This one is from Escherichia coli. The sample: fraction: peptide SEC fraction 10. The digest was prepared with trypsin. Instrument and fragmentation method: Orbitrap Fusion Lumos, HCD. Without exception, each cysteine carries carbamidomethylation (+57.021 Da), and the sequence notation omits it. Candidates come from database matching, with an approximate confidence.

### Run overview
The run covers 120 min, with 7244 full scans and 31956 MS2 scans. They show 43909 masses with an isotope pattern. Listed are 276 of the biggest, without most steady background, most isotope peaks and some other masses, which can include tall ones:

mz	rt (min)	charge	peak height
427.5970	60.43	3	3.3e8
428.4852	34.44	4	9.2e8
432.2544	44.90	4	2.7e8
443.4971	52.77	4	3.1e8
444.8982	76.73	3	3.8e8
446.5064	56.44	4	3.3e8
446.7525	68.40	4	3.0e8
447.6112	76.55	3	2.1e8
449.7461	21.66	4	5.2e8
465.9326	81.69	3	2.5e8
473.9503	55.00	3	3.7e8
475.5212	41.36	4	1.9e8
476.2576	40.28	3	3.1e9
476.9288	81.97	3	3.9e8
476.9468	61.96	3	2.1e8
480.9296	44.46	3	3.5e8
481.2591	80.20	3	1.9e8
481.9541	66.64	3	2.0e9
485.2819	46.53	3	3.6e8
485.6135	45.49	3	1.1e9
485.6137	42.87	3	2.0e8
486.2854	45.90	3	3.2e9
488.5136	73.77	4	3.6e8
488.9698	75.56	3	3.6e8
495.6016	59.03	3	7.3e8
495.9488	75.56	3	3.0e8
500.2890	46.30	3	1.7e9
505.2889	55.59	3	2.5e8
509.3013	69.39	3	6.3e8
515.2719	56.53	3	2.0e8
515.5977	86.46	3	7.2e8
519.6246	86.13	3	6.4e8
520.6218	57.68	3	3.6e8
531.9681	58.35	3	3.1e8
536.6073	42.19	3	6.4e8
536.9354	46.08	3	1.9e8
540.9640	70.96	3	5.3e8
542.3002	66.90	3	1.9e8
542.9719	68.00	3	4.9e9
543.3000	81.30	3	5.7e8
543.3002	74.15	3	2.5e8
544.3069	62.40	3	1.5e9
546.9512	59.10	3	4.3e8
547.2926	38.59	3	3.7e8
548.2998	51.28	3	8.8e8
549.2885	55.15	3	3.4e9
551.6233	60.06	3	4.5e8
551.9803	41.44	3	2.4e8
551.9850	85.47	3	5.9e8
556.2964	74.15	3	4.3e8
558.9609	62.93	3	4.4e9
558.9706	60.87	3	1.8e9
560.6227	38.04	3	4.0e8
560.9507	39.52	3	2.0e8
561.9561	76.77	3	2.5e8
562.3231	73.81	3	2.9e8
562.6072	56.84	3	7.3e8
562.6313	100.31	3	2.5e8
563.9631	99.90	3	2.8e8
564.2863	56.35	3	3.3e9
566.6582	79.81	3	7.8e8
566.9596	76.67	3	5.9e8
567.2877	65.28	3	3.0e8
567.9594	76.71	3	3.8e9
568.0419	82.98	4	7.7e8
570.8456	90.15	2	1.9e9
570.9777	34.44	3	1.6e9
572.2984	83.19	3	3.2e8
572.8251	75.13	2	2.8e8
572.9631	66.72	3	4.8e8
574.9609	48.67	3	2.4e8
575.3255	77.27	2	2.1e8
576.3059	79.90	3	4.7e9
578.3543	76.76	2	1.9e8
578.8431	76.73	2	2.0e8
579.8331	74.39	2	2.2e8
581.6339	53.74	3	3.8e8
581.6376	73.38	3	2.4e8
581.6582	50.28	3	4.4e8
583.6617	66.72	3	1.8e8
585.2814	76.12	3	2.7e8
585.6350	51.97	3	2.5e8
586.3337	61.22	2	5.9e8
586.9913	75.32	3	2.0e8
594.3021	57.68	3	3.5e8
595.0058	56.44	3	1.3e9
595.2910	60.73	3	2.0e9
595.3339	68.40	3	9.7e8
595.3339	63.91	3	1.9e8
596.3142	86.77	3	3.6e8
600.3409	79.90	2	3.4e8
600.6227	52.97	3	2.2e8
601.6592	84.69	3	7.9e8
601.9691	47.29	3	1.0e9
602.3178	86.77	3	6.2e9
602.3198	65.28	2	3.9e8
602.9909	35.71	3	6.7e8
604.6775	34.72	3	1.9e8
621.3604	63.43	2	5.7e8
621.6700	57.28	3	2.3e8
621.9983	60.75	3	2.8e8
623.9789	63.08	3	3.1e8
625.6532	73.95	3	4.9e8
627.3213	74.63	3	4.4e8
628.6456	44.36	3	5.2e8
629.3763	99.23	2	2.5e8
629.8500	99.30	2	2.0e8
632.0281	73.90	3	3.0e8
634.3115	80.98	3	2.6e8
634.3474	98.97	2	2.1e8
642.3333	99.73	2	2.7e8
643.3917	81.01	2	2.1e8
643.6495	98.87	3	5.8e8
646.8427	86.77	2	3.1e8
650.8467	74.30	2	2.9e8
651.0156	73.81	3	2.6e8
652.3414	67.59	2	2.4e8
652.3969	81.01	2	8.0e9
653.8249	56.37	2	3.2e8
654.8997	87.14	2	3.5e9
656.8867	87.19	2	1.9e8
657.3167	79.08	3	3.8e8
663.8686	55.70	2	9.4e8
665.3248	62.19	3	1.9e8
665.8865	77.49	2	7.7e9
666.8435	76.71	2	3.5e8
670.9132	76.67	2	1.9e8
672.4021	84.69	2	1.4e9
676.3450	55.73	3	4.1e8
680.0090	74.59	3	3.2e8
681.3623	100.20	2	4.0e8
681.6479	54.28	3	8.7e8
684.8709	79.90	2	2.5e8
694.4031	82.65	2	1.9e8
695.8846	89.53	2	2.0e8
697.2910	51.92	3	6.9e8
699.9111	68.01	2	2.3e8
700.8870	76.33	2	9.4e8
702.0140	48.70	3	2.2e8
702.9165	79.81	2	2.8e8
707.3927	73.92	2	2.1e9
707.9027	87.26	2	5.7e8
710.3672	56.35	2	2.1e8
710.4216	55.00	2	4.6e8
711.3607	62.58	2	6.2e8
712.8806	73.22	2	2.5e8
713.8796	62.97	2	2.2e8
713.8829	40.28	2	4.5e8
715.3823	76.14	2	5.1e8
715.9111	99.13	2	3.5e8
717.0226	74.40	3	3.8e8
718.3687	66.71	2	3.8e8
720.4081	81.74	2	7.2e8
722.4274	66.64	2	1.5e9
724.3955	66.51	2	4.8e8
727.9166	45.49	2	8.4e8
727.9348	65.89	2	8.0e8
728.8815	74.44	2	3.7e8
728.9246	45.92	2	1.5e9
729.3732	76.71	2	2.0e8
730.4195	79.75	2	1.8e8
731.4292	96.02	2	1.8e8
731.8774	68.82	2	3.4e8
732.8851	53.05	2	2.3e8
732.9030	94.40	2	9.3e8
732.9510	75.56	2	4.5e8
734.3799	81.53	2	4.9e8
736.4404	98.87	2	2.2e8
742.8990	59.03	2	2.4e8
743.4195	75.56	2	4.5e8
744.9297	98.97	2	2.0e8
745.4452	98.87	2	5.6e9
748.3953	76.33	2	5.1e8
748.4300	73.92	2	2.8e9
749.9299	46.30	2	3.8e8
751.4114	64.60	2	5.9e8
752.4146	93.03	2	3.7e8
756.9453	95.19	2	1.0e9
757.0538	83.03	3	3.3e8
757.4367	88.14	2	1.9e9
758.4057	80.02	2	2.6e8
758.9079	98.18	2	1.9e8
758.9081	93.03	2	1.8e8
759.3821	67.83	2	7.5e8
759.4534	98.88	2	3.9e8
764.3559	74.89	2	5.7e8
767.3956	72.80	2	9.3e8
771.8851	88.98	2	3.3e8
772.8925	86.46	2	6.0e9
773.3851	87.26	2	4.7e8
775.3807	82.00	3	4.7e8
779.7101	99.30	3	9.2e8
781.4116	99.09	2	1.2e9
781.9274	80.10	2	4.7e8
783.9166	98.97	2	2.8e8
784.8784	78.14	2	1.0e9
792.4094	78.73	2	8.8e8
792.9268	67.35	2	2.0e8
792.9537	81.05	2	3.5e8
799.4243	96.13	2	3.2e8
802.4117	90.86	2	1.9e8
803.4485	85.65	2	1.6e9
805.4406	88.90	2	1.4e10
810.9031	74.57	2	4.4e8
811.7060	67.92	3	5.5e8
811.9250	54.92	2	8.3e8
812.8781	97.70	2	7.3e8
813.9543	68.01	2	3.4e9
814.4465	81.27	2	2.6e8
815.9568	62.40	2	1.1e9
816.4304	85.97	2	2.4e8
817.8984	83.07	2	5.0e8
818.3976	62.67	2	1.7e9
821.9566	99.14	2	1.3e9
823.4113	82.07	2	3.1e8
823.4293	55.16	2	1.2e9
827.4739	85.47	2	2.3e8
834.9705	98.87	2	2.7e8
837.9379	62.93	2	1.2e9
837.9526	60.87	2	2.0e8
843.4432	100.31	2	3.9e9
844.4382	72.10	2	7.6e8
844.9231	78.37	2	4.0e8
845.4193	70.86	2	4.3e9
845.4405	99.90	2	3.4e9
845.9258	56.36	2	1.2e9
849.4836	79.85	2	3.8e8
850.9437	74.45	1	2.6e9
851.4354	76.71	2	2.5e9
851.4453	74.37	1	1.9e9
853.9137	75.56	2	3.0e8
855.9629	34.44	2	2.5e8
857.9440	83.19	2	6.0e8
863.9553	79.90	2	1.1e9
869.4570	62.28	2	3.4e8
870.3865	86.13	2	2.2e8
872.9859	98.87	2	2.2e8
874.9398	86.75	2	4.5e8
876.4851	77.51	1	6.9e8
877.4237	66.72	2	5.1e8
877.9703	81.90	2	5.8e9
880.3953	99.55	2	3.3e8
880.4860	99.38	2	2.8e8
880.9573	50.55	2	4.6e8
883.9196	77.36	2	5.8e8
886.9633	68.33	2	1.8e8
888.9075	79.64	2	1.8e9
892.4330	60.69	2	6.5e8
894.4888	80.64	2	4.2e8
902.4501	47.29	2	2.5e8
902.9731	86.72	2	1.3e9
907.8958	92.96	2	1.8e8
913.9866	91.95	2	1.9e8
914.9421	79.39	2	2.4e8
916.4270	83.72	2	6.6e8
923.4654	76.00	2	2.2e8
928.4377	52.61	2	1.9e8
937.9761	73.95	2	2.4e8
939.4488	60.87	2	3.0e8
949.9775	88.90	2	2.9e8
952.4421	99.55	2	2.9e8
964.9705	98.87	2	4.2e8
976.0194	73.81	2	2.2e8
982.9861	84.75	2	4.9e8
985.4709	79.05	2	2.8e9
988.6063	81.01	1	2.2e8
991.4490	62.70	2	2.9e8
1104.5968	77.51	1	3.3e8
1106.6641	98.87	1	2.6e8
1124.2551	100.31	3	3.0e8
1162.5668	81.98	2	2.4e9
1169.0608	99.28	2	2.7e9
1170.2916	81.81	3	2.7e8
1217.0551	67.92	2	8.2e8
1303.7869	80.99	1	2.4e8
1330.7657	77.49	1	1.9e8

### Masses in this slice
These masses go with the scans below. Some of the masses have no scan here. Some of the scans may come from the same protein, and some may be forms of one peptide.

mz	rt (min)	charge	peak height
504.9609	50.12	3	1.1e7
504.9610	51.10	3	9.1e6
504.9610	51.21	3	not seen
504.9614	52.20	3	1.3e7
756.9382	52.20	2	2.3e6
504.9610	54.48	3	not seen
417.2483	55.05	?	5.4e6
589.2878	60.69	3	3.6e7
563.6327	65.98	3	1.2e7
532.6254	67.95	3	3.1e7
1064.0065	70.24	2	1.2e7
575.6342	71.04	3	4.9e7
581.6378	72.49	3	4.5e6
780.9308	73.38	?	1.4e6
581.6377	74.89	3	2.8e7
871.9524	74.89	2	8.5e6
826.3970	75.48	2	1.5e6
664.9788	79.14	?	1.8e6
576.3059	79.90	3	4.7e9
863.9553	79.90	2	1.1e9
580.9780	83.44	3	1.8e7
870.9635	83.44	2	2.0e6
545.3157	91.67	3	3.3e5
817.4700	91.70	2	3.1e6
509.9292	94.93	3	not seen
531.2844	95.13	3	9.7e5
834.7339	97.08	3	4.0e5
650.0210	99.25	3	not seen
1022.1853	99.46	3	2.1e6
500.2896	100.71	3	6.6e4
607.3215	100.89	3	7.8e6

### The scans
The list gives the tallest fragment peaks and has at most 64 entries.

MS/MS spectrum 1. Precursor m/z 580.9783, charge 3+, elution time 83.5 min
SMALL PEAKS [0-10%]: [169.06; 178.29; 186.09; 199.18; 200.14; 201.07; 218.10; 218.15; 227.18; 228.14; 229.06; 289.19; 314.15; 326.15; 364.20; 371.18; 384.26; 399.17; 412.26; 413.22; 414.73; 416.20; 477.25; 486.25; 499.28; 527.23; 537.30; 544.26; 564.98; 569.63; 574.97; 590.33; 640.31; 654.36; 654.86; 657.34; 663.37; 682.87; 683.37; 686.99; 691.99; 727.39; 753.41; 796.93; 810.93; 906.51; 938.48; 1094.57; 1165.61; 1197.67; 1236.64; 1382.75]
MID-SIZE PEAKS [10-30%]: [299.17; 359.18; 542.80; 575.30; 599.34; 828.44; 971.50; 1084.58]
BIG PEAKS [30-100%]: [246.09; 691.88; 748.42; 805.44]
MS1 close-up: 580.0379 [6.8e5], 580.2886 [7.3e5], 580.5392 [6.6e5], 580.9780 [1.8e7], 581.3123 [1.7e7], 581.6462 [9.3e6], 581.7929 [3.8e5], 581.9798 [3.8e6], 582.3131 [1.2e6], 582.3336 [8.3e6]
Peak assignments: internal-GQ = 186.09; internal-IL-CO = 199.18; y2-H2O = 200.14; a2 = 218.10; y2 = 218.15; internal-IL = 227.18; internal-NI = 228.14; b2-NH3 = 229.06; b2 = 246.09; y3 = 289.19; internal-IGQ = 299.17; b3 = 359.18; y7 2+ = 364.20; b4-NH3 = 399.17; internal-IGQI = 412.26; internal-NIGQ = 413.22; y8 2+ = 414.73; b4 = 416.20; y5 = 477.25; y9 2+ = 486.25; y14 3+ = 499.28; b5-NH3 = 527.23; y15 3+ = 537.30; y10 2+ = 542.80; b5 = 544.26; parent-H2O 3+ = 574.97; parent-NH3 3+ = 575.30; y6 = 590.33; y11 2+ = 599.34; b6-NH3 = 640.31; y12-H2O 2+ = 654.36; y12-NH3 2+ = 654.86; b6 = 657.34; y12 2+ = 663.37; y13-H2O 2+ = 682.87; y13-NH3 2+ = 683.37; y13 2+ = 691.88; y7 = 727.39; y14 2+ = 748.42; y15-NH3 2+ = 796.93; y15 2+ = 805.44; y8 = 828.44; y9 = 971.50; y10 = 1084.58; y11 = 1197.67; y13 = 1382.75
Peptide candidates:
1) MNIGQILE(+14.02)THLGMAAK, probability 90%
Source protein: DNA-directed RNA polymerase subunit beta (rpoB, P0A8V4)

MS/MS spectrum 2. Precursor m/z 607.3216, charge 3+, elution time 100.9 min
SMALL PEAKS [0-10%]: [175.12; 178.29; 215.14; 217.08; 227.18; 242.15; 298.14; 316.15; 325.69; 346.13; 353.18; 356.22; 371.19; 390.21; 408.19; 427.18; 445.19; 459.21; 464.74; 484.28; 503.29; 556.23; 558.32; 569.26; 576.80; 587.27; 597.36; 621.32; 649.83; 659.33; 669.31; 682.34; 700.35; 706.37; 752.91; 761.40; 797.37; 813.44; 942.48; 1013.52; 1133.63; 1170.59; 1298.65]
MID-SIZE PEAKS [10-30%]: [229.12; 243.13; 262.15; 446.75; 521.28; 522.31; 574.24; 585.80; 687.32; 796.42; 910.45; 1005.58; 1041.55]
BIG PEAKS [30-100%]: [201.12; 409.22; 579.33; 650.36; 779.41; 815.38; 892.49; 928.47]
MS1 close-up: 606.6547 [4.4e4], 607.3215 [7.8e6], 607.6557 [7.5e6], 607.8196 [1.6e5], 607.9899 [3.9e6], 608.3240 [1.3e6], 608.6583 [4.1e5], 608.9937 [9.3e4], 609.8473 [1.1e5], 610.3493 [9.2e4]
Peak assignments: y1 = 175.12; a2 = 201.12; internal-EL-CO = 215.14; internal-SE = 217.08; internal-IL = 227.18; b2 = 229.12; internal-LQ = 242.15; internal-EL = 243.13; y2 = 262.15; b3-H2O = 298.14; b3 = 316.15; y6 2+ = 325.69; internal-SEE = 346.13; internal-ELQ-H2O = 353.18; internal-ILE = 356.22; internal-ELQ = 371.19; y7 2+ = 390.21; y3 = 409.22; b4-H2O = 427.18; b4 = 445.19; y8 2+ = 446.75; internal-LSEE = 459.21; internal-ELQI = 484.28; y9 2+ = 503.29; y4 = 522.31; b5-H2O = 556.23; y10-H2O 2+ = 558.32; b5 = 574.24; y5 = 579.33; y6 = 650.36; a6 = 659.33; b6-H2O = 669.31; b6 = 687.32; y13 2+ = 752.91; y7-H2O = 761.40; y7 = 779.41; y14 2+ = 796.42; b7-H2O = 797.37; b7 = 815.38; y8 = 892.49; b8-H2O = 910.45; b8 = 928.47; y9 = 1005.58; b9 = 1041.55; y10 = 1133.63; b10 = 1170.59; b12 = 1298.65
Peptide candidates:
1) DLSEELQILEAGLFSR, probability 99%
Source protein: DNA-directed RNA polymerase subunit beta (rpoB, P0A8V4)

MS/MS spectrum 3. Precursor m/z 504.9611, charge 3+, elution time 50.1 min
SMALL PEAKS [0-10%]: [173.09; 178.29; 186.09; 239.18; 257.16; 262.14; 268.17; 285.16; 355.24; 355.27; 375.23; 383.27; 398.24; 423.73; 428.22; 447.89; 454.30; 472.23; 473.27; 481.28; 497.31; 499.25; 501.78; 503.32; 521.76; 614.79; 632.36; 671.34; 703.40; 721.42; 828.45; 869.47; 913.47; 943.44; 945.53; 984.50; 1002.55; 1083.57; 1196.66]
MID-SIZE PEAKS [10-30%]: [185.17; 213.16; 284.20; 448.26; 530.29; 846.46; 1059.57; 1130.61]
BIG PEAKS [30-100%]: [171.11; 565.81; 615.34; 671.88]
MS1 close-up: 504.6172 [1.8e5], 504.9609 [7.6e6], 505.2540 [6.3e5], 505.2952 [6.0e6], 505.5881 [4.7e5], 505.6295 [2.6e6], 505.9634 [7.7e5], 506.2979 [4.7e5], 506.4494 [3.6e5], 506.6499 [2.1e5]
Peak assignments: b2 = 171.11; internal-VL-CO = 185.17; internal-AGG = 186.09; internal-VL = 213.16; y2 = 262.14; b3 = 284.20; internal-VAGG = 285.16; a4 = 355.27; y3 = 375.23; b4 = 383.27; y7 2+ = 423.73; y13 3+ = 448.26; b5 = 454.30; y8 2+ = 473.27; y14 3+ = 481.28; y9 2+ = 501.78; y4 = 503.32; y10 2+ = 530.29; y11 2+ = 565.81; y12 2+ = 615.34; y5 = 632.36; y13 2+ = 671.88; y6 = 703.40; y14 2+ = 721.42; y7-H2O = 828.45; y7 = 846.46; y8 = 945.53; y9 = 1002.55; y10 = 1059.57; y11 = 1130.61
Peptide candidates:
1) AVLVAGGVE(+14.02)AEKLDK, probability 90%
Source protein: DNA-directed RNA polymerase subunit beta (rpoB, P0A8V4)

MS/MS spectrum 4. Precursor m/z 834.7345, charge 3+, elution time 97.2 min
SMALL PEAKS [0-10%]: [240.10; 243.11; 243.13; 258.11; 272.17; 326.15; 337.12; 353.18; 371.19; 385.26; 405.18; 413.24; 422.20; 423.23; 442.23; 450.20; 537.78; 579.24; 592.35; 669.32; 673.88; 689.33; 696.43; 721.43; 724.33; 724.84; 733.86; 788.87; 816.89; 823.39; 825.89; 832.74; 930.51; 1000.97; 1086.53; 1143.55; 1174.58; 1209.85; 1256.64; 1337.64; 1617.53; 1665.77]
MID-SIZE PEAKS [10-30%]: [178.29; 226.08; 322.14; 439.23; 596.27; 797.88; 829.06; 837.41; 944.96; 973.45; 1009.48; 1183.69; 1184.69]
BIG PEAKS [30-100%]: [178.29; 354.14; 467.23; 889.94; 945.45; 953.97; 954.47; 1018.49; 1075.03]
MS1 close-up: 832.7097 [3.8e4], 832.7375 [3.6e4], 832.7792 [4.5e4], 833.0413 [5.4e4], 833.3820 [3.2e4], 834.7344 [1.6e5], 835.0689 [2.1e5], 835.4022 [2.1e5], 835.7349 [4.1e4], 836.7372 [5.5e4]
Peak assignments: b2 = 226.08; internal-EQ-H2O = 240.10; internal-NQ = 243.11; internal-LE = 243.13; internal-EQ = 258.11; a3 = 326.15; b3-NH3 = 337.12; internal-QLE-H2O = 353.18; b3 = 354.14; internal-QLE = 371.19; y3 = 423.23; a4 = 439.23; internal-EQLA = 442.23; b4-NH3 = 450.20; b4 = 467.23; b5-NH3 = 579.24; b5 = 596.27; y10 2+ = 669.32; y5 = 689.33; b6 = 724.33; y11-NH3 2+ = 724.84; y12-H2O 2+ = 788.87; y12 2+ = 797.88; parent-NH3 3+ = 829.06; b7 = 837.41; y14 2+ = 889.94; y7 = 930.51; y15-H2O 2+ = 944.96; y15-NH3 2+ = 945.45; y15 2+ = 953.97; y15 2+ isotope = 954.47; y16-H2O 2+ = 1009.48; y16 2+ = 1018.49; y17 2+ = 1075.03; y9 = 1174.58; y10 = 1337.64
Peptide candidates:
1) (-17.03)-QNQLEQLAEQYDELKHEFEK, probability 99%
Source protein: DNA-directed RNA polymerase subunit beta (rpoB, P0A8V4)

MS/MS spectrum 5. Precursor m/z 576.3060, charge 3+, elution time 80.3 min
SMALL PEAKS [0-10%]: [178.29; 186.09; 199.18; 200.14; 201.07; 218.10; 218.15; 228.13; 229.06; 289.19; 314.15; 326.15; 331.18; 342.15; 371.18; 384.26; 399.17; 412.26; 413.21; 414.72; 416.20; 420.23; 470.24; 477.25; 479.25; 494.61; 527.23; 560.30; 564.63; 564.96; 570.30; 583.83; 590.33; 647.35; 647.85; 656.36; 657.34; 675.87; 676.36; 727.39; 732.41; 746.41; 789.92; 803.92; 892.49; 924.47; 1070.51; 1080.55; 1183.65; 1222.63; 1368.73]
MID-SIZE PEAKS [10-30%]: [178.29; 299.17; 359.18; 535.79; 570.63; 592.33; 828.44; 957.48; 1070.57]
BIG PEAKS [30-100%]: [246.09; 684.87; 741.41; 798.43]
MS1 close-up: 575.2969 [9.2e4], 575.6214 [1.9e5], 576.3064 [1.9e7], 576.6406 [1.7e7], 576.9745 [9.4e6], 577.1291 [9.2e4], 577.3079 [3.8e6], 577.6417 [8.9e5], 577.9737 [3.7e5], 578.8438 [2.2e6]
Compared with scan 1, this peptide measures about 14.02 Da lighter. Shared peaks include scan 1's b6, y2, y3, y5, y6, y7, y8 and y8 2+. Moved by the same mass, divided by the ion's charge: scan 1's y9 to 957.48, y9 2+ to 479.25, y10 to 1070.57, y10 2+ to 535.79, y11 to 1183.65.
Peak assignments: internal-GQ = 186.09; y2-H2O = 200.14; a2 = 218.10; y2 = 218.15; internal-NI = 228.13; b2-NH3 = 229.06; b2 = 246.09; y3 = 289.19; internal-IGQ = 299.17; a3 = 331.18; b3-NH3 = 342.15; b3 = 359.18; b4-NH3 = 399.17; internal-IGQI = 412.26; internal-NIGQ = 413.21; y8 2+ = 414.72; b4 = 416.20; y4 = 420.23; y9-H2O 2+ = 470.24; y5 = 477.25; y9 2+ = 479.25; y14 3+ = 494.61; b5-NH3 = 527.23; y10 2+ = 535.79; parent-H2O 3+ = 570.30; parent-NH3 3+ = 570.63; y6 = 590.33; y11 2+ = 592.33; y12-H2O 2+ = 647.35; y12-NH3 2+ = 647.85; y12 2+ = 656.36; b6 = 657.34; y13-H2O 2+ = 675.87; y13-NH3 2+ = 676.36; y13 2+ = 684.87; y7 = 727.39; y14-H2O 2+ = 732.41; y14 2+ = 741.41; y15-NH3 2+ = 789.92; y15 2+ = 798.43; y8 = 828.44; y9 = 957.48; y10 = 1070.57; y11 = 1183.65; y13 = 1368.73
Peptide candidates:
1) MNIGQILETHLGMAAK, probability 99%
Source protein: DNA-directed RNA polymerase subunit beta (rpoB, P0A8V4)

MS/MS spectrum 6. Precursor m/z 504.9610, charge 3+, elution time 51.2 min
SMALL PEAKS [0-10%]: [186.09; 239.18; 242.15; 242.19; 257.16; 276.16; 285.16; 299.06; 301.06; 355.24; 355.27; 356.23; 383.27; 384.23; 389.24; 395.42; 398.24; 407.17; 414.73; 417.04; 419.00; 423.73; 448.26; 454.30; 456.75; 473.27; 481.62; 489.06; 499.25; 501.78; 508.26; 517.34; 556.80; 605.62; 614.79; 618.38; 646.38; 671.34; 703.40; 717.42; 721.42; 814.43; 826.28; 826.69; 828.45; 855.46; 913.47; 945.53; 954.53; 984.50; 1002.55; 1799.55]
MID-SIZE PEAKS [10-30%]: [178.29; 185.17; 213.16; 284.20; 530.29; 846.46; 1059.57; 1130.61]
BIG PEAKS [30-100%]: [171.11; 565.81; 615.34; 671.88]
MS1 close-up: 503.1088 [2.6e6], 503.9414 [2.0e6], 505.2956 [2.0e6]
Peak assignments: none
Peptide candidates: no peptide assigned

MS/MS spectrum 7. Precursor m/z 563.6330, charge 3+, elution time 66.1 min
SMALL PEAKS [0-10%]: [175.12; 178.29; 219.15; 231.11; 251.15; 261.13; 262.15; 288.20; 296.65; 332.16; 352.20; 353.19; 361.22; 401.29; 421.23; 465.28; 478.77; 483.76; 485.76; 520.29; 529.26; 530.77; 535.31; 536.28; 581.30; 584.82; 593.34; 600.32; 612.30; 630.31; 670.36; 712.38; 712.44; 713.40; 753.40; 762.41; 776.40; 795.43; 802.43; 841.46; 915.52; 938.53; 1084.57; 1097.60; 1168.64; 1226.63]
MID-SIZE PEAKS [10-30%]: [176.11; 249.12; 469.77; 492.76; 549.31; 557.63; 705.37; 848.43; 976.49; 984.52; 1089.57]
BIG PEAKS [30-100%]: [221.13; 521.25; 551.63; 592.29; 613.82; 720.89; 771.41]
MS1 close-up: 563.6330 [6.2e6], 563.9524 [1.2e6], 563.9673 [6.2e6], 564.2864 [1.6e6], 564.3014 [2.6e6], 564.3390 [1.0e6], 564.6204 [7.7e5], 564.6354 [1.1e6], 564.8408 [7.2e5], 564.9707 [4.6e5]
Peak assignments: y1 = 175.12; a2 = 221.13; b2-H2O = 231.11; b2 = 249.12; internal-IH = 251.15; y4 2+ = 261.13; y2 = 262.15; y5 2+ = 296.65; b3-H2O = 332.16; internal-TIH = 352.20; y6 2+ = 353.19; y3 = 361.22; b7 2+ = 421.23; internal-TIHI = 465.28; b8-H2O 2+ = 483.76; b8 2+ = 492.76; y4 = 521.25; y9-H2O 2+ = 536.28; b9 2+ = 549.31; parent-H2O 3+ = 557.63; b10 2+ = 584.82; y5 = 592.29; b5 = 600.32; y10 2+ = 613.82; y11 2+ = 670.36; y6 = 705.37; y12-NH3 2+ = 712.38; b6 = 713.40; y12 2+ = 720.89; y13-H2O 2+ = 762.41; y13 2+ = 771.41; b7 = 841.46; y7 = 848.43; y8 = 976.49; b8 = 984.52; y9 = 1089.57; b9 = 1097.60; b10 = 1168.64; y10 = 1226.63
Peptide candidates:
1) FTTIHIQE(+14.02)LACVSR, probability 90%
Source protein: DNA-directed RNA polymerase subunit beta (rpoB, P0A8V4)

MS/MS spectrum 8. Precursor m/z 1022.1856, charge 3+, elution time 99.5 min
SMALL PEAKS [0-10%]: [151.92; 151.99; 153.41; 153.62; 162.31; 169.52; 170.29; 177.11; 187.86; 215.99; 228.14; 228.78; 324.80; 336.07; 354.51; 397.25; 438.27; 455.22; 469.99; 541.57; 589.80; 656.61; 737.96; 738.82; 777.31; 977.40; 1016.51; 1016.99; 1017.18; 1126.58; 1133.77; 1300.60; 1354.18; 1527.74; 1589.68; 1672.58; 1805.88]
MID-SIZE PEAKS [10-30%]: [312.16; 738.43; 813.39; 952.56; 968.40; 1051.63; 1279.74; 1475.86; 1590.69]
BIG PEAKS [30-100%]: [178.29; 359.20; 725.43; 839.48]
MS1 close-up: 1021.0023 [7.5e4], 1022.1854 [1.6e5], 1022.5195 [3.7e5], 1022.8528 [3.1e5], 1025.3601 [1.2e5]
Peak assignments: b2 = 228.14; internal-PVD = 312.16; y3 = 359.20; b4 = 438.27; internal-PIED = 455.22; y7 = 725.43; y14 2+ = 738.43; b7 = 813.39; y8 = 839.48; y9 = 952.56; parent-NH3 3+ = 1016.51; y10 = 1051.63; y21 2+ = 1126.58; y12 = 1279.74; y14 = 1475.86; b14 = 1589.68; b14 isotope = 1590.69
Peptide candidates:
1) INPIEDMPYDENGTPVDIVLNPLGVPSR, probability 90%
Source protein: DNA-directed RNA polymerase subunit beta (rpoB, P0A8V4)

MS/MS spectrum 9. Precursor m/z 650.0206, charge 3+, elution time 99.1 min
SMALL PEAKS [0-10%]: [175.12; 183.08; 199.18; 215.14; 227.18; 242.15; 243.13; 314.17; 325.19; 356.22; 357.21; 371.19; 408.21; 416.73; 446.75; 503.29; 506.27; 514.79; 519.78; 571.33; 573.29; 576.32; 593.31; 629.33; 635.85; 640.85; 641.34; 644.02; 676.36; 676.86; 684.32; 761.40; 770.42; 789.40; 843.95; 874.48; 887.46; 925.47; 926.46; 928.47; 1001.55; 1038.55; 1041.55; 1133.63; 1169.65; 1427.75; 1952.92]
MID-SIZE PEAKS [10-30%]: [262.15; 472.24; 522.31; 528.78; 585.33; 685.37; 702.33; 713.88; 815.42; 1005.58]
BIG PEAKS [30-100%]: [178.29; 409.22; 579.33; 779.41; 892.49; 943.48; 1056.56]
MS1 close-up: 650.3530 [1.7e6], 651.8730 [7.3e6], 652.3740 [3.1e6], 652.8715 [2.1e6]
Against scan 2, the neutral mass is about 128.10 Da heavier. Shared peaks include scan 2's y4, y5, y7, y8, y8 2+, y9, y9 2+ and y10. Shifted by that mass: that scan's b2 to 357.21 (b3 here), b4 to 573.29 (b5 here), b5 to 702.33 (b6 here), b6 to 815.42 (b7 here), b7 to 943.48 (b8 here).
Peak assignments: y1 = 175.12; internal-IL-CO = 199.18; internal-EL-CO = 215.14; internal-IL = 227.18; internal-LQ = 242.15; internal-EL = 243.13; y2 = 262.15; internal-LEA = 314.17; internal-ILE = 356.22; b3 = 357.21; internal-ELQ = 371.19; b7 2+ = 408.21; y3 = 409.22; y8 2+ = 446.75; b8 2+ = 472.24; y9 2+ = 503.29; b9-H2O 2+ = 519.78; y4 = 522.31; b9 2+ = 528.78; b5 = 573.29; b10-H2O 2+ = 576.32; y5 = 579.33; b10 2+ = 585.33; b11-H2O 2+ = 640.85; b11-NH3 2+ = 641.34; parent-H2O 3+ = 644.02; b12-H2O 2+ = 676.36; b12-H2O 2+ isotope = 676.86; b6-H2O = 684.32; b12 2+ = 685.37; b6 = 702.33; b13 2+ = 713.88; y7-H2O = 761.40; b14 2+ = 770.42; y7 = 779.41; b7 = 815.42; b15 2+ = 843.95; y8-H2O = 874.48; b16 2+ = 887.46; y8 = 892.49; b8-H2O = 925.47; b8-NH3 = 926.46; b8 = 943.48; y9 = 1005.58; b9-H2O = 1038.55; b9 = 1056.56; y10 = 1133.63; b10 = 1169.65
Peptide candidates:
1) KDLSEELQILEAGLFSR, probability 99%
Source protein: DNA-directed RNA polymerase subunit beta (rpoB, P0A8V4)

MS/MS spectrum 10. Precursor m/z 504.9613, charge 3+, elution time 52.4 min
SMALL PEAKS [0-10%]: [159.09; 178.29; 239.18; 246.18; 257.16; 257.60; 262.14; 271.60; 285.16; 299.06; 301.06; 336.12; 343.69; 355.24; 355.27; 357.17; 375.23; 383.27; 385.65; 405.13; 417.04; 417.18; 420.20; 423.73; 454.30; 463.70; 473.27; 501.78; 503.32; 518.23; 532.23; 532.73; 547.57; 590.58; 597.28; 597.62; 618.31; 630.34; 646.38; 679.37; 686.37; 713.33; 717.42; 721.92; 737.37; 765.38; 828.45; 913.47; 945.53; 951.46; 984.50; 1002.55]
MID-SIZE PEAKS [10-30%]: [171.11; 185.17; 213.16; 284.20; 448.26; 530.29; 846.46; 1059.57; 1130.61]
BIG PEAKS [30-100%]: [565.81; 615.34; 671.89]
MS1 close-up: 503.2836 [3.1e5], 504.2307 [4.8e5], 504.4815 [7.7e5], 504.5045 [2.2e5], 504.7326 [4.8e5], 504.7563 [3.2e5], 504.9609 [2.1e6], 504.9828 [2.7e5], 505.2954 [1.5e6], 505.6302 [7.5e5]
Same precursor as scan 3, but 2 min later. A modification may sit on another residue here, which would move the fragments between the two sites. Shared peaks include scan 3's y9 2+, y10, y10 2+, y11, y11 2+, y12 2+, y13 2+ and y13 3+.
Peak assignments: b2 = 171.11; internal-VL-CO = 185.17; internal-VL = 213.16; y2 = 262.14; b3 = 284.20; internal-VAGG = 285.16; a4 = 355.27; y3 = 375.23; b4 = 383.27; y7 2+ = 423.73; y13 3+ = 448.26; b5 = 454.30; y8 2+ = 473.27; y9 2+ = 501.78; y4 = 503.32; y10 2+ = 530.29; y11 2+ = 565.81; y12 2+ = 615.34; y5 = 646.38; y13 2+ = 671.89; y6 = 717.42; y7-H2O = 828.45; y7 = 846.46; y8 = 945.53; y9 = 1002.55; y10 = 1059.57; y11 = 1130.61
Peptide candidates:
1) AVLVAGGVEAE(+14.02)KLDK, probability 90%
Source protein: DNA-directed RNA polymerase subunit beta (rpoB, P0A8V4)

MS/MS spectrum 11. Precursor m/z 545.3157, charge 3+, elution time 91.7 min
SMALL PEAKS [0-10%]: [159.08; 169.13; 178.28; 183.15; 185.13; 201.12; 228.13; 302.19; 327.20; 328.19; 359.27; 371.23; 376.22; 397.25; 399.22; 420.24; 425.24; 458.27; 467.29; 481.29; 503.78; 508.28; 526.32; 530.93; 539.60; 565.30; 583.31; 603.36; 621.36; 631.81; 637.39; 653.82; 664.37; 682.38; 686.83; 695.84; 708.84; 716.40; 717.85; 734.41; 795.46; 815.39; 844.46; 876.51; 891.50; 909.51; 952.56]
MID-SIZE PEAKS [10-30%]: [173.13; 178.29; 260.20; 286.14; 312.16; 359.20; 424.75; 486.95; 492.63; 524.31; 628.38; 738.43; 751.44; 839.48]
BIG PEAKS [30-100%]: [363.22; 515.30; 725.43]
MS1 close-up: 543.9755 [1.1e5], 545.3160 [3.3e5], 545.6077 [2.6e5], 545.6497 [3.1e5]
Against scan 8, the neutral mass is about 1430.61 Da lighter. Shared peaks include scan 8's y3, y7, y8, y9 and y14 2+.
Peak assignments: b2 = 159.08; a3 = 228.13; internal-PVD = 312.16; internal-VLN = 327.20; internal-VDI = 328.19; y3 = 359.20; y7 2+ = 363.22; y8 2+ = 420.24; internal-PVDI = 425.24; y4 = 458.27; y14 3+ = 492.63; y5 = 515.30; internal-PVDIV = 524.31; y10 2+ = 526.32; b6-H2O = 565.30; b6 = 583.31; y6 = 628.38; internal-PVDIVL = 637.39; b7-H2O = 664.37; b7 = 682.38; y7 = 725.43; y14 2+ = 738.43; b8 = 795.46; y8 = 839.48; b9-H2O = 891.50; b9 = 909.51; y9 = 952.56
Peptide candidates:
1) GTPVDIVLNPLGVPSR, probability 99%
Source protein: DNA-directed RNA polymerase subunit beta (rpoB, P0A8V4)

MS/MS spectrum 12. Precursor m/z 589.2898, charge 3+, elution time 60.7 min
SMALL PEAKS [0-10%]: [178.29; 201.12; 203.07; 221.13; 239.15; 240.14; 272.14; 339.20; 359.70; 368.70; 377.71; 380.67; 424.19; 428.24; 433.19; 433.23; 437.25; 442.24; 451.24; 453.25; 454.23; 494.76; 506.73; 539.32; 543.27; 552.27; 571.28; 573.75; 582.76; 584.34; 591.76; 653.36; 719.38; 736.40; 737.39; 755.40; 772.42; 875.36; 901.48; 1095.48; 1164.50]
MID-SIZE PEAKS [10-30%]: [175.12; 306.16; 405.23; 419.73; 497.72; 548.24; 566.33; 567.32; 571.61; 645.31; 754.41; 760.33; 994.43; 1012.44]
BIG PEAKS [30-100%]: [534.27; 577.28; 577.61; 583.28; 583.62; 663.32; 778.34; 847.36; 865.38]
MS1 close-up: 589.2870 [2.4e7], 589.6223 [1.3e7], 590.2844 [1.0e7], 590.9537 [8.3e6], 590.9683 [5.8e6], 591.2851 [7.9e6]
Peak assignments: y1 = 175.12; internal-LS = 201.12; internal-SD = 203.07; b2-H2O = 239.15; b2-NH3 = 240.14; y2 = 306.16; b3-NH3 = 339.20; b7-H2O 2+ = 368.70; b7 2+ = 377.71; y6-H2O 2+ = 380.67; y3 = 405.23; y7-H2O 2+ = 424.19; y7 2+ = 433.19; b8-H2O 2+ = 442.24; b8 2+ = 451.24; b4-H2O = 453.25; b4-NH3 = 454.23; b9 2+ = 494.76; y8-H2O 2+ = 497.72; y8 2+ = 506.73; y4 = 534.27; b10-H2O 2+ = 543.27; y9 2+ = 548.24; b10 2+ = 552.27; b5-H2O = 566.33; b5-NH3 = 567.32; y10-H2O 2+ = 582.76; parent-H2O 3+ = 583.28; parent-NH3 3+ = 583.62; b5 = 584.34; y10 2+ = 591.76; y5-H2O = 645.31; b6-H2O = 653.36; y5 = 663.32; b7-H2O = 736.40; b7-NH3 = 737.39; b7 = 754.41; y6-H2O = 760.33; y6 = 778.34; y7-H2O = 847.36; y7 = 865.38; b8 = 901.48; y8-H2O = 994.43; y8 = 1012.44; y9 = 1095.48; y10-H2O = 1164.50
Peptide candidates:
1) QKVDLST(-18.01)FSDEEVMR, probability 85%
2) anything else, probability 15%
Source protein: DNA-directed RNA polymerase subunit beta (rpoB, P0A8V4)

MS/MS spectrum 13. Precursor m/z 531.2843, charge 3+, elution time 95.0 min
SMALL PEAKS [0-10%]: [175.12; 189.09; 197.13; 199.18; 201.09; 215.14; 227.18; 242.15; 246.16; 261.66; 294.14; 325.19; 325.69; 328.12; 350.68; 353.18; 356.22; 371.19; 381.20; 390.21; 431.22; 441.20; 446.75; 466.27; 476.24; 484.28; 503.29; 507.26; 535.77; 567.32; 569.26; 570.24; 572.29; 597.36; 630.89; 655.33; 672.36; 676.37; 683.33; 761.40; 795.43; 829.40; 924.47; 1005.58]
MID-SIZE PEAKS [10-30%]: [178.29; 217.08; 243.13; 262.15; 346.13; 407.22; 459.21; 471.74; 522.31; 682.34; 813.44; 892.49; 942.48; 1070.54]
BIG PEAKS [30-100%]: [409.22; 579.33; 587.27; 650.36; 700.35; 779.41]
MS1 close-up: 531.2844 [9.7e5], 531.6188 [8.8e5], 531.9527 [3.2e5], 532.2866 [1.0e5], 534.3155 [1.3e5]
Compared with scan 2, this peptide measures about 228.11 Da lighter. The peaks in common include that scan's y6, y6 2+, y7, y7 2+, y8, y8 2+, y9 and y9 2+. Moved by the same mass: that scan's b4 to 217.08 (b2 here), b5 to 346.13 (b3 here), b6 to 459.21 (b4 here), b7 to 587.27 (b5 here), b8 to 700.35 (b6 here).
Peak assignments: y1 = 175.12; a2 = 189.09; internal-IL-CO = 199.18; internal-EA = 201.09; internal-EL-CO = 215.14; b2 = 217.08; internal-IL = 227.18; internal-LQ = 242.15; internal-EL = 243.13; y4 2+ = 261.66; y2 = 262.15; y6 2+ = 325.69; b3-H2O = 328.12; b3 = 346.13; internal-ELQ-H2O = 353.18; internal-ILE = 356.22; internal-ELQ = 371.19; y7-H2O 2+ = 381.20; y7 2+ = 390.21; y3 = 409.22; a4 = 431.22; b4-H2O = 441.20; y8 2+ = 446.75; b4 = 459.21; internal-ELQI = 484.28; y9 2+ = 503.29; y4 = 522.31; y10 2+ = 567.32; b5-H2O = 569.26; b5-NH3 = 570.24; y5 = 579.33; b5 = 587.27; y6 = 650.36; a6 = 672.36; b6-H2O = 682.34; b6-NH3 = 683.33; b6 = 700.35; y7-H2O = 761.40; y7 = 779.41; b7-H2O = 795.43; b7 = 813.44; y8 = 892.49; b8-H2O = 924.47; b8 = 942.48; y9 = 1005.58; b10 = 1070.54
Peptide candidates:
1) SEELQILEAGLFSR, probability 99%
Source protein: DNA-directed RNA polymerase subunit beta (rpoB, P0A8V4)

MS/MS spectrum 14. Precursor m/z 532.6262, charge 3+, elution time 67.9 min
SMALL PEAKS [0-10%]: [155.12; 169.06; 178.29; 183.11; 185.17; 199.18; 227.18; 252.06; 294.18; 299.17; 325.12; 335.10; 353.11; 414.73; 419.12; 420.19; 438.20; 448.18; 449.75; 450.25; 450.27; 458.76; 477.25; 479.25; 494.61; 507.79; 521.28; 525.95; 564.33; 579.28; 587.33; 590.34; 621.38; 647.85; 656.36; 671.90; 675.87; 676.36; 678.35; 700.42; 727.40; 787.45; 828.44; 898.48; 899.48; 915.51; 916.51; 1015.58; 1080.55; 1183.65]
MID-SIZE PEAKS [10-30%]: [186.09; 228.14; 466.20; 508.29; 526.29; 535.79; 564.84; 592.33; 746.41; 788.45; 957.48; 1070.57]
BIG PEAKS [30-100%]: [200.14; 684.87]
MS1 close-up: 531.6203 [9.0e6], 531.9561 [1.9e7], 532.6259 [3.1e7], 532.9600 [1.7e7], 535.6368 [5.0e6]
Compared with scan 5, this peptide measures about 131.04 Da lighter. Shared peaks include scan 5's y9 2+, y10, y10 2+, y11, y11 2+, y12 2+, y13 2+ and y14 3+. Moved by the same mass: that scan's b3 to 228.14 (b2 here).
Peak assignments: internal-GQ = 186.09; internal-IL-CO = 199.18; a2 = 200.14; internal-IL = 227.18; b2 = 228.14; internal-IGQ = 299.17; y8 2+ = 414.73; y5 = 477.25; y9 2+ = 479.25; y14 3+ = 494.61; b5-H2O = 508.29; y10 2+ = 535.79; y6 = 590.34; y11 2+ = 592.33; b6-H2O = 621.38; y12-NH3 2+ = 647.85; y12 2+ = 656.36; y13-H2O 2+ = 675.87; y13-NH3 2+ = 676.36; y13 2+ = 684.87; y7 = 727.40; y8 = 828.44; y9 = 957.48; y10 = 1070.57; y11 = 1183.65
Peptide candidates:
1) NIGQILETHLGMAAK, probability 99%
Source protein: DNA-directed RNA polymerase subunit beta (rpoB, P0A8V4)

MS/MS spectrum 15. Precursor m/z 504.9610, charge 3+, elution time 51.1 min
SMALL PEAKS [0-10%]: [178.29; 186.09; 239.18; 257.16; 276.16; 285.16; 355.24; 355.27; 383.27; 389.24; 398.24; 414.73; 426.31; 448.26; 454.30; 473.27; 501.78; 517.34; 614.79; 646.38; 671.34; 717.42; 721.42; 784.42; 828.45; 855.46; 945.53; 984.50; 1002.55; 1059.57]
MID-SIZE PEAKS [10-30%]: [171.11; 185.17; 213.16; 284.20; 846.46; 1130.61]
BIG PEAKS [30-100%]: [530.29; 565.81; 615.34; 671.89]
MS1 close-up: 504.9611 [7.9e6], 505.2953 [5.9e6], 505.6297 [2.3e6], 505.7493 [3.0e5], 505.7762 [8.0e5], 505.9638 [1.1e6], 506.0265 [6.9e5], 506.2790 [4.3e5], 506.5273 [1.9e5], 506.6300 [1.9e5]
Peak assignments: none
Peptide candidates: no confident match

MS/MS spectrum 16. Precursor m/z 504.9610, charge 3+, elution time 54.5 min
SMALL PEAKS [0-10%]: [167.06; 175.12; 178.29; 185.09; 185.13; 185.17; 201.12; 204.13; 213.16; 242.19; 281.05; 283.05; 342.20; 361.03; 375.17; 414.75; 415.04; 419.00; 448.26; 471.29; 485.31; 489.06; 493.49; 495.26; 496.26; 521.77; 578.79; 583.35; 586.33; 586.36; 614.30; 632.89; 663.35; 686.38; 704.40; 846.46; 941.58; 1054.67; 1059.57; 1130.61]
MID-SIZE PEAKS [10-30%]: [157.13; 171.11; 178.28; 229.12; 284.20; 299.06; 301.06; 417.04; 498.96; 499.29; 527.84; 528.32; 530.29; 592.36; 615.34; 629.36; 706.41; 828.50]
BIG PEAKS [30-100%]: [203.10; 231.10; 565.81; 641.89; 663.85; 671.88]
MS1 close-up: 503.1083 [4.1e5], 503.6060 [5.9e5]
Peak assignments: b2 = 171.11; b3 = 284.20; y13 3+ = 448.26; y4-H2O = 485.31; parent-H2O 3+ = 498.96; parent-H2O 3+ isotope = 499.29; y10-NH3 2+ = 521.77; y10 2+ = 530.29; y11 2+ = 565.81; y12 2+ = 615.34; y13 2+ = 671.88; y6-NH3 = 686.38; y7 = 846.46; y10 = 1059.57; y11 = 1130.61
Peptide candidates:
1) AVLVAGGVE(+14.02)AEKLDK, probability 30%
2) AVLVAGGVEAE(+14.02)KLDK, probability 10%
3) anything else, probability 60%
Source protein: DNA-directed RNA polymerase subunit beta (rpoB, P0A8V4), if the peptide is right

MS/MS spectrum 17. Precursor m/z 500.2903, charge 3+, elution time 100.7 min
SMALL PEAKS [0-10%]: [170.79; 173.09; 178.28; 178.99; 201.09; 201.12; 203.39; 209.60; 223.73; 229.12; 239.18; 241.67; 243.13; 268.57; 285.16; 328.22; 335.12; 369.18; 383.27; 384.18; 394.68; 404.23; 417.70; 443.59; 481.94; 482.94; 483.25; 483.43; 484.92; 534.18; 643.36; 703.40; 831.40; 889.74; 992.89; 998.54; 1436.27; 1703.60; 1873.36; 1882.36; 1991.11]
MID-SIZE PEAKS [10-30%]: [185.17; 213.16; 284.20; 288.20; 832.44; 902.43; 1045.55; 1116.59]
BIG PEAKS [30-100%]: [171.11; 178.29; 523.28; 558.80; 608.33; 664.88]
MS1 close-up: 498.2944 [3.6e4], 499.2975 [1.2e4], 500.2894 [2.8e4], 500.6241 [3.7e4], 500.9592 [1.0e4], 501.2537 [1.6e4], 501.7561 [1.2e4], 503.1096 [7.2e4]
Against scan 3, the neutral mass is about 14.01 Da lighter. Recurring here: that scan's b2, b3, b4 and y6. Moved by the same mass, divided by the ion's charge: that scan's y7 to 832.44, y10 to 1045.55, y10 2+ to 523.28, y11 to 1116.59, y11 2+ to 558.80.
Peak assignments: b2 = 171.11; internal-EA-CO = 173.09; internal-VL-CO = 185.17; internal-EA = 201.09; internal-VE-CO = 201.12; internal-VL = 213.16; internal-VE = 229.12; b3 = 284.20; internal-VAGG = 285.16; b4 = 383.27; y13 3+ = 443.59; y10 2+ = 523.28; y11 2+ = 558.80; y12 2+ = 608.33; y13 2+ = 664.88; y6 = 703.40; y7 = 832.44; y10 = 1045.55; y11 = 1116.59
Peptide candidates:
1) AVLVAGGVEAEKLDK, probability 90%
Source protein: DNA-directed RNA polymerase subunit beta (rpoB, P0A8V4)

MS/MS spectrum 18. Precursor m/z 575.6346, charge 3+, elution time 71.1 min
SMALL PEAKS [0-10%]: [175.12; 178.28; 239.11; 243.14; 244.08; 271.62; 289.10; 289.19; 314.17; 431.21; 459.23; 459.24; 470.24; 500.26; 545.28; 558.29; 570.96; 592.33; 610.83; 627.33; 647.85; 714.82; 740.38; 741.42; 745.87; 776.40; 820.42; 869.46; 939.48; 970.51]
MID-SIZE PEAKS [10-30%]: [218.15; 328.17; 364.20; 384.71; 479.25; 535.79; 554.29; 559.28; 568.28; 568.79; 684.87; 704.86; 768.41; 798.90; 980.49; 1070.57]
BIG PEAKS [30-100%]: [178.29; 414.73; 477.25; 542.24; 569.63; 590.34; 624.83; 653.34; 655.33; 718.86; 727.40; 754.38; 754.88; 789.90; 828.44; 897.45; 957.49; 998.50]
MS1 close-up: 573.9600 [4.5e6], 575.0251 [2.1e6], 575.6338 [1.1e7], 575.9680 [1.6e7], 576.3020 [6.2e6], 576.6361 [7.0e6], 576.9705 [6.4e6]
Peak assignments: none
Peptide candidates: none found

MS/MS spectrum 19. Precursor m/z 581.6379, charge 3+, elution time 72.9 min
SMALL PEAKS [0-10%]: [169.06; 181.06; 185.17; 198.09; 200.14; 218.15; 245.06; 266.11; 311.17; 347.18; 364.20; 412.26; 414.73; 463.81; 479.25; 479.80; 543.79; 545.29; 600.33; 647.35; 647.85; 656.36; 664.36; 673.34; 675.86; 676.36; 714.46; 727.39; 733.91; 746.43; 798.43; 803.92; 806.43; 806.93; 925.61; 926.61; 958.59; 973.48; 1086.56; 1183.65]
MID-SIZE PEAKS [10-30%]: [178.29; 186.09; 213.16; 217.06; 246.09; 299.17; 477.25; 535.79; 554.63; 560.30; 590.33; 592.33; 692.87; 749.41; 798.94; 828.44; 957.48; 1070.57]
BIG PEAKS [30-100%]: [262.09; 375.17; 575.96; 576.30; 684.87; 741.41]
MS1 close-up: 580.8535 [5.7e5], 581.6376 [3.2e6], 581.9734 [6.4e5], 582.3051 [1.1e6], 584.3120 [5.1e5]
Against scan 5, this peptide measures about 16.00 Da heavier. The peaks in common include that scan's y10, y10 2+, y11, y11 2+, y12 2+, y13 2+, y14 2+ and y15 2+. Shifted by that mass: that scan's b2 to 262.09, b3 to 375.17, b6 to 673.34.
Peak assignments: internal-GQ = 186.09; b2-CH4SO = 198.09; y2-H2O = 200.14; y2 = 218.15; b2-NH3 = 245.06; b2 = 262.09; internal-IGQ = 299.17; b3-CH4SO = 311.17; a3 = 347.18; y7 2+ = 364.20; b3 = 375.17; internal-IGQI = 412.26; y8 2+ = 414.73; y5 = 477.25; y9 2+ = 479.25; y10 2+ = 535.79; parent-CH4SO 3+ = 560.30; parent-NH3 3+ = 575.96; parent-NH3 3+ isotope = 576.30; y6 = 590.33; y11 2+ = 592.33; y12-H2O 2+ = 647.35; y12-NH3 2+ = 647.85; y12 2+ = 656.36; b6 = 673.34; y13-H2O 2+ = 675.86; y13-NH3 2+ = 676.36; y13 2+ = 684.87; y7 = 727.39; y14 2+ = 741.41; y15 2+ = 798.43; y15 2+ isotope = 798.94; y8 = 828.44; y9 = 957.48; y10 = 1070.57; y11 = 1183.65
Peptide candidates:
1) M(+15.99)NIGQILETHLGMAAK, probability 99%
Source protein: DNA-directed RNA polymerase subunit beta (rpoB, P0A8V4)

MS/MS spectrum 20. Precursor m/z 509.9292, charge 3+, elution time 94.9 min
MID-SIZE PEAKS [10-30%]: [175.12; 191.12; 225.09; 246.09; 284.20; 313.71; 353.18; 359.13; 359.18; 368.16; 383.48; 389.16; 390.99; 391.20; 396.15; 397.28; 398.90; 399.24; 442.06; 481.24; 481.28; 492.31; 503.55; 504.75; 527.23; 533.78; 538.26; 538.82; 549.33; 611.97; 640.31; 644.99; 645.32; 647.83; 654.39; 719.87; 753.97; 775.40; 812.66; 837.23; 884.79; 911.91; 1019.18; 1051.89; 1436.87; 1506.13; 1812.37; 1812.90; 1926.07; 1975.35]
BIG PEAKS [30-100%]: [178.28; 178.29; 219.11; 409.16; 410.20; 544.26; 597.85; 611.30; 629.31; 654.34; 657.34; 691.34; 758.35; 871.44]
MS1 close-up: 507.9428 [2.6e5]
Compared with scan 5, this peptide measures about 199.13 Da lighter. Recurring here: that scan's b2, b3 and b6. Shifted by that mass: that scan's y6 to 391.20 (y4 here), y8 to 629.31 (y6 here), y9 to 758.35 (y7 here), y10 to 871.44 (y8 here).
Peak assignments: b2 = 246.09; b3 = 359.18; internal-ETH = 368.16; y4 = 391.20; internal-LETH = 481.24; b5-NH3 = 527.23; b5 = 544.26; y6-H2O = 611.30; y6 = 629.31; b6-NH3 = 640.31; b12 2+ = 654.34; b6 = 657.34; b13 2+ = 719.87; y7 = 758.35; y8 = 871.44
Peptide candidates:
1) MNIGQILETHLGMA, probability 99%
Source protein: DNA-directed RNA polymerase subunit beta (rpoB, P0A8V4)

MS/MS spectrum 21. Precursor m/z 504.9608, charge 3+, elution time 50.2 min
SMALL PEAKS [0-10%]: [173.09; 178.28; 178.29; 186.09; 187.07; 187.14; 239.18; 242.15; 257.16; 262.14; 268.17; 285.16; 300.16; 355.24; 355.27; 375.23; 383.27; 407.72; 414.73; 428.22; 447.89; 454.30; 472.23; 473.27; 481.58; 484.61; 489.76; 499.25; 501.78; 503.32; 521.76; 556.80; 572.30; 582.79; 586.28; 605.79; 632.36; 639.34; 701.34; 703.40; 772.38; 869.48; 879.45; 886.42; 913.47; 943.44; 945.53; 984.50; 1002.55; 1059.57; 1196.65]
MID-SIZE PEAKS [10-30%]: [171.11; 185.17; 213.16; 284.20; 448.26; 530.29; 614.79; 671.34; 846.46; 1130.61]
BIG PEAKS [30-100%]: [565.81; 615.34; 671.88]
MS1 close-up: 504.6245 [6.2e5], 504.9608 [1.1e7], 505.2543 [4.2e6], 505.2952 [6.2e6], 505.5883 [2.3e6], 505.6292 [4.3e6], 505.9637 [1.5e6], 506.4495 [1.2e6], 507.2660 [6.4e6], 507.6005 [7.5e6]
The same precursor as scan 3 and at about the same time. Recurring here: scan 3's y9 2+, y10, y10 2+, y11, y11 2+, y12 2+, y13 2+ and y13 3+.
Peak assignments: b2 = 171.11; internal-VL-CO = 185.17; internal-AGG = 186.09; internal-VL = 213.16; y2 = 262.14; b3 = 284.20; internal-VAGG = 285.16; internal-GVE(+14.02) = 300.16; a4 = 355.27; y3 = 375.23; b4 = 383.27; y7-H2O 2+ = 414.73; y13 3+ = 448.26; b5 = 454.30; y8 2+ = 473.27; y9 2+ = 501.78; y4 = 503.32; y10 2+ = 530.29; y11-H2O 2+ = 556.80; y11 2+ = 565.81; y12 2+ = 615.34; y5 = 632.36; y13 2+ = 671.88; y6 = 703.40; y7 = 846.46; y8 = 945.53; y9 = 1002.55; y10 = 1059.57; y11 = 1130.61
Peptide candidates:
1) AVLVAGGVE(+14.02)AEKLDK, probability 90%
Source protein: DNA-directed RNA polymerase subunit beta (rpoB, P0A8V4)

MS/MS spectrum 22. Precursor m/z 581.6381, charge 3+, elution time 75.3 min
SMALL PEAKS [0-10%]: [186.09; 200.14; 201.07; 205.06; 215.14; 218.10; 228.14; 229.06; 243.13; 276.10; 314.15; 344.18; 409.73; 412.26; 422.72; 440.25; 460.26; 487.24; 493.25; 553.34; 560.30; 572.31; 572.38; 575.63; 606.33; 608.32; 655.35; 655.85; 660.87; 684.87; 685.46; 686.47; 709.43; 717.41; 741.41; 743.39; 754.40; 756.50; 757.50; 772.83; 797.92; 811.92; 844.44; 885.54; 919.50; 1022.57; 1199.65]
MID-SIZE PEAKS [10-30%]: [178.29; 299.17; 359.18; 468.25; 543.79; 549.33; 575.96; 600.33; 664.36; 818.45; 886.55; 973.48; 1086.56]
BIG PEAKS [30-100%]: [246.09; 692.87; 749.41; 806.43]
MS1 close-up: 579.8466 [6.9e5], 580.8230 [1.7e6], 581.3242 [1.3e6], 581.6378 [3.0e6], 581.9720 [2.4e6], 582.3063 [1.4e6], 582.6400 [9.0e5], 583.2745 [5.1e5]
Relative to scan 5, the neutral mass is about 16.00 Da heavier. The peaks in common include that scan's b2 and b3. Shifted by that mass, divided by the ion's charge: scan 5's y5 to 493.25, y6 to 606.33, y7 to 743.39, y8 to 844.44, y8 2+ to 422.72.
Peak assignments: internal-GQ = 186.09; y2-H2O = 200.14; internal-GM(+15.99) = 205.06; internal-LE-CO = 215.14; a2 = 218.10; internal-NI = 228.14; b2-NH3 = 229.06; internal-LE = 243.13; b2 = 246.09; internal-GM(+15.99)A = 276.10; internal-IGQ = 299.17; internal-LET = 344.18; b3 = 359.18; internal-IGQI = 412.26; y8 2+ = 422.72; y9 2+ = 487.24; y5 = 493.25; y10 2+ = 543.79; parent-CH4SO 3+ = 560.30; parent-H2O 3+ = 575.63; parent-NH3 3+ = 575.96; y11 2+ = 600.33; y6 = 606.33; y12-H2O 2+ = 655.35; y12-NH3 2+ = 655.85; y13-CH4SO 2+ = 660.87; y12 2+ = 664.36; y13 2+ = 692.87; y14-CH4SO 2+ = 717.41; y7 = 743.39; y14 2+ = 749.41; y15-NH3 2+ = 797.92; y15 2+ = 806.43; y8 = 844.44; y9 = 973.48; y10-CH4SO = 1022.57; y10 = 1086.56; y11 = 1199.65
Peptide candidates:
1) MNIGQILETHLGM(+15.99)AAK, probability 99%
Source protein: DNA-directed RNA polymerase subunit beta (rpoB, P0A8V4)

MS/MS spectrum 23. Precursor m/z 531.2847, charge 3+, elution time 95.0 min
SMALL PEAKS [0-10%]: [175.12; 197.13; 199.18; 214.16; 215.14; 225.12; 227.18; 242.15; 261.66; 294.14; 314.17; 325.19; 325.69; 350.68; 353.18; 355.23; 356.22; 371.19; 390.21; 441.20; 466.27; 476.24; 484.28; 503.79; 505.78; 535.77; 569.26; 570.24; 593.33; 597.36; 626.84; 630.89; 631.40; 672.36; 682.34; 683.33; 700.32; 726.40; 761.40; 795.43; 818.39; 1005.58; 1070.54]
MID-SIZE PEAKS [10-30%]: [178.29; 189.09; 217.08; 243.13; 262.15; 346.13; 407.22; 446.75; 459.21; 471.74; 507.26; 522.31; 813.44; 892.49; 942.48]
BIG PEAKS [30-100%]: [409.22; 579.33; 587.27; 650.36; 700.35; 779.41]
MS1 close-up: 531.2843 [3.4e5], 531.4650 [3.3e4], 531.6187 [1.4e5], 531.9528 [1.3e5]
The same precursor as scan 13 and at about the same time. Shared peaks include scan 13's y5, y6, y6 2+, y7, y7 2+, y8, y8 2+ and y9.
Peak assignments: y1 = 175.12; a2 = 189.09; internal-IL-CO = 199.18; internal-LQ-CO = 214.16; internal-EL-CO = 215.14; b2 = 217.08; internal-EL-H2O = 225.12; internal-IL = 227.18; internal-LQ = 242.15; internal-EL = 243.13; y4 2+ = 261.66; y2 = 262.15; internal-LEA = 314.17; y6 2+ = 325.69; b3 = 346.13; internal-ELQ-H2O = 353.18; internal-LQI = 355.23; internal-ILE = 356.22; internal-ELQ = 371.19; y7 2+ = 390.21; y3 = 409.22; b4-H2O = 441.20; y8 2+ = 446.75; b4 = 459.21; internal-ELQI = 484.28; y4 = 522.31; b5-H2O = 569.26; b5-NH3 = 570.24; y5 = 579.33; b5 = 587.27; y6 = 650.36; a6 = 672.36; b6-H2O = 682.34; b6-NH3 = 683.33; b6 = 700.35; y7-H2O = 761.40; y7 = 779.41; b7-H2O = 795.43; b7 = 813.44; y8 = 892.49; b8 = 942.48; y9 = 1005.58; b10 = 1070.54
Peptide candidates:
1) SEELQILEAGLFSR, probability 99%
Source protein: DNA-directed RNA polymerase subunit beta (rpoB, P0A8V4)

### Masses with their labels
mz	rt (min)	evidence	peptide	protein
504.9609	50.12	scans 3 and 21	AVLVAGGVE(+14.02)AEKLDK	rpoB
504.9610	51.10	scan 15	unassigned	-
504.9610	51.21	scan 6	unassigned	-
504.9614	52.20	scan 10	AVLVAGGVEAE(+14.02)KLDK	rpoB
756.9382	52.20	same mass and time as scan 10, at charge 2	AVLVAGGVEAE(+14.02)KLDK	rpoB
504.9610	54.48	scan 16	AVLVAGGVE(+14.02)AEKLDK (only a guess)	rpoB, if the peptide is right
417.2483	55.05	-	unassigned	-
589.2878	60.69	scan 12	QKVDLST(-18.01)FSDEEVMR	rpoB
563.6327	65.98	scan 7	FTTIHIQE(+14.02)LACVSR	rpoB
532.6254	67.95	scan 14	NIGQILETHLGMAAK	rpoB
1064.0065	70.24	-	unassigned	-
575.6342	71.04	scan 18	unassigned	-
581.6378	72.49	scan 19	M(+15.99)NIGQILETHLGMAAK	rpoB
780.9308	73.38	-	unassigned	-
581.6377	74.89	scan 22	MNIGQILETHLGM(+15.99)AAK	rpoB
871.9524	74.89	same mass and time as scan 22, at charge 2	MNIGQILETHLGM(+15.99)AAK	rpoB
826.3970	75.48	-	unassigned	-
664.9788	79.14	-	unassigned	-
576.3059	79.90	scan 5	MNIGQILETHLGMAAK	rpoB
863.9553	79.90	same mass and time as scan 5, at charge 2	MNIGQILETHLGMAAK	rpoB
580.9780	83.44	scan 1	MNIGQILE(+14.02)THLGMAAK	rpoB
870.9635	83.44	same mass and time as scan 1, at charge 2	MNIGQILE(+14.02)THLGMAAK	rpoB
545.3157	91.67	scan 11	GTPVDIVLNPLGVPSR	rpoB
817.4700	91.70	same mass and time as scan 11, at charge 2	GTPVDIVLNPLGVPSR	rpoB
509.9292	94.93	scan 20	MNIGQILETHLGMA	rpoB
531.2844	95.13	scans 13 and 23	SEELQILEAGLFSR	rpoB
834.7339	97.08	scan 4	(-17.03)-QNQLEQLAEQYDELKHEFEK	rpoB
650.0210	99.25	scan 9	KDLSEELQILEAGLFSR	rpoB
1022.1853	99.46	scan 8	INPIEDMPYDENGTPVDIVLNPLGVPSR	rpoB
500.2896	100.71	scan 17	AVLVAGGVEAEKLDK	rpoB
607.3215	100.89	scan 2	DLSEELQILEAGLFSR	rpoB

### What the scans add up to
- Scans 1, 2, 3, 4, 5, 7, 8, 9, 10, 11, 12, 13, 14, 17, 19, 20, 21, 22 and 23: 12 peptides of DNA-directed RNA polymerase subunit beta (rpoB, P0A8V4). These scans cover residues 828-841, 958-974, 977-991, 1008-1027, 1079-1122 and 1157-1171 of its 1342 residues. Scan 16 may belong here too.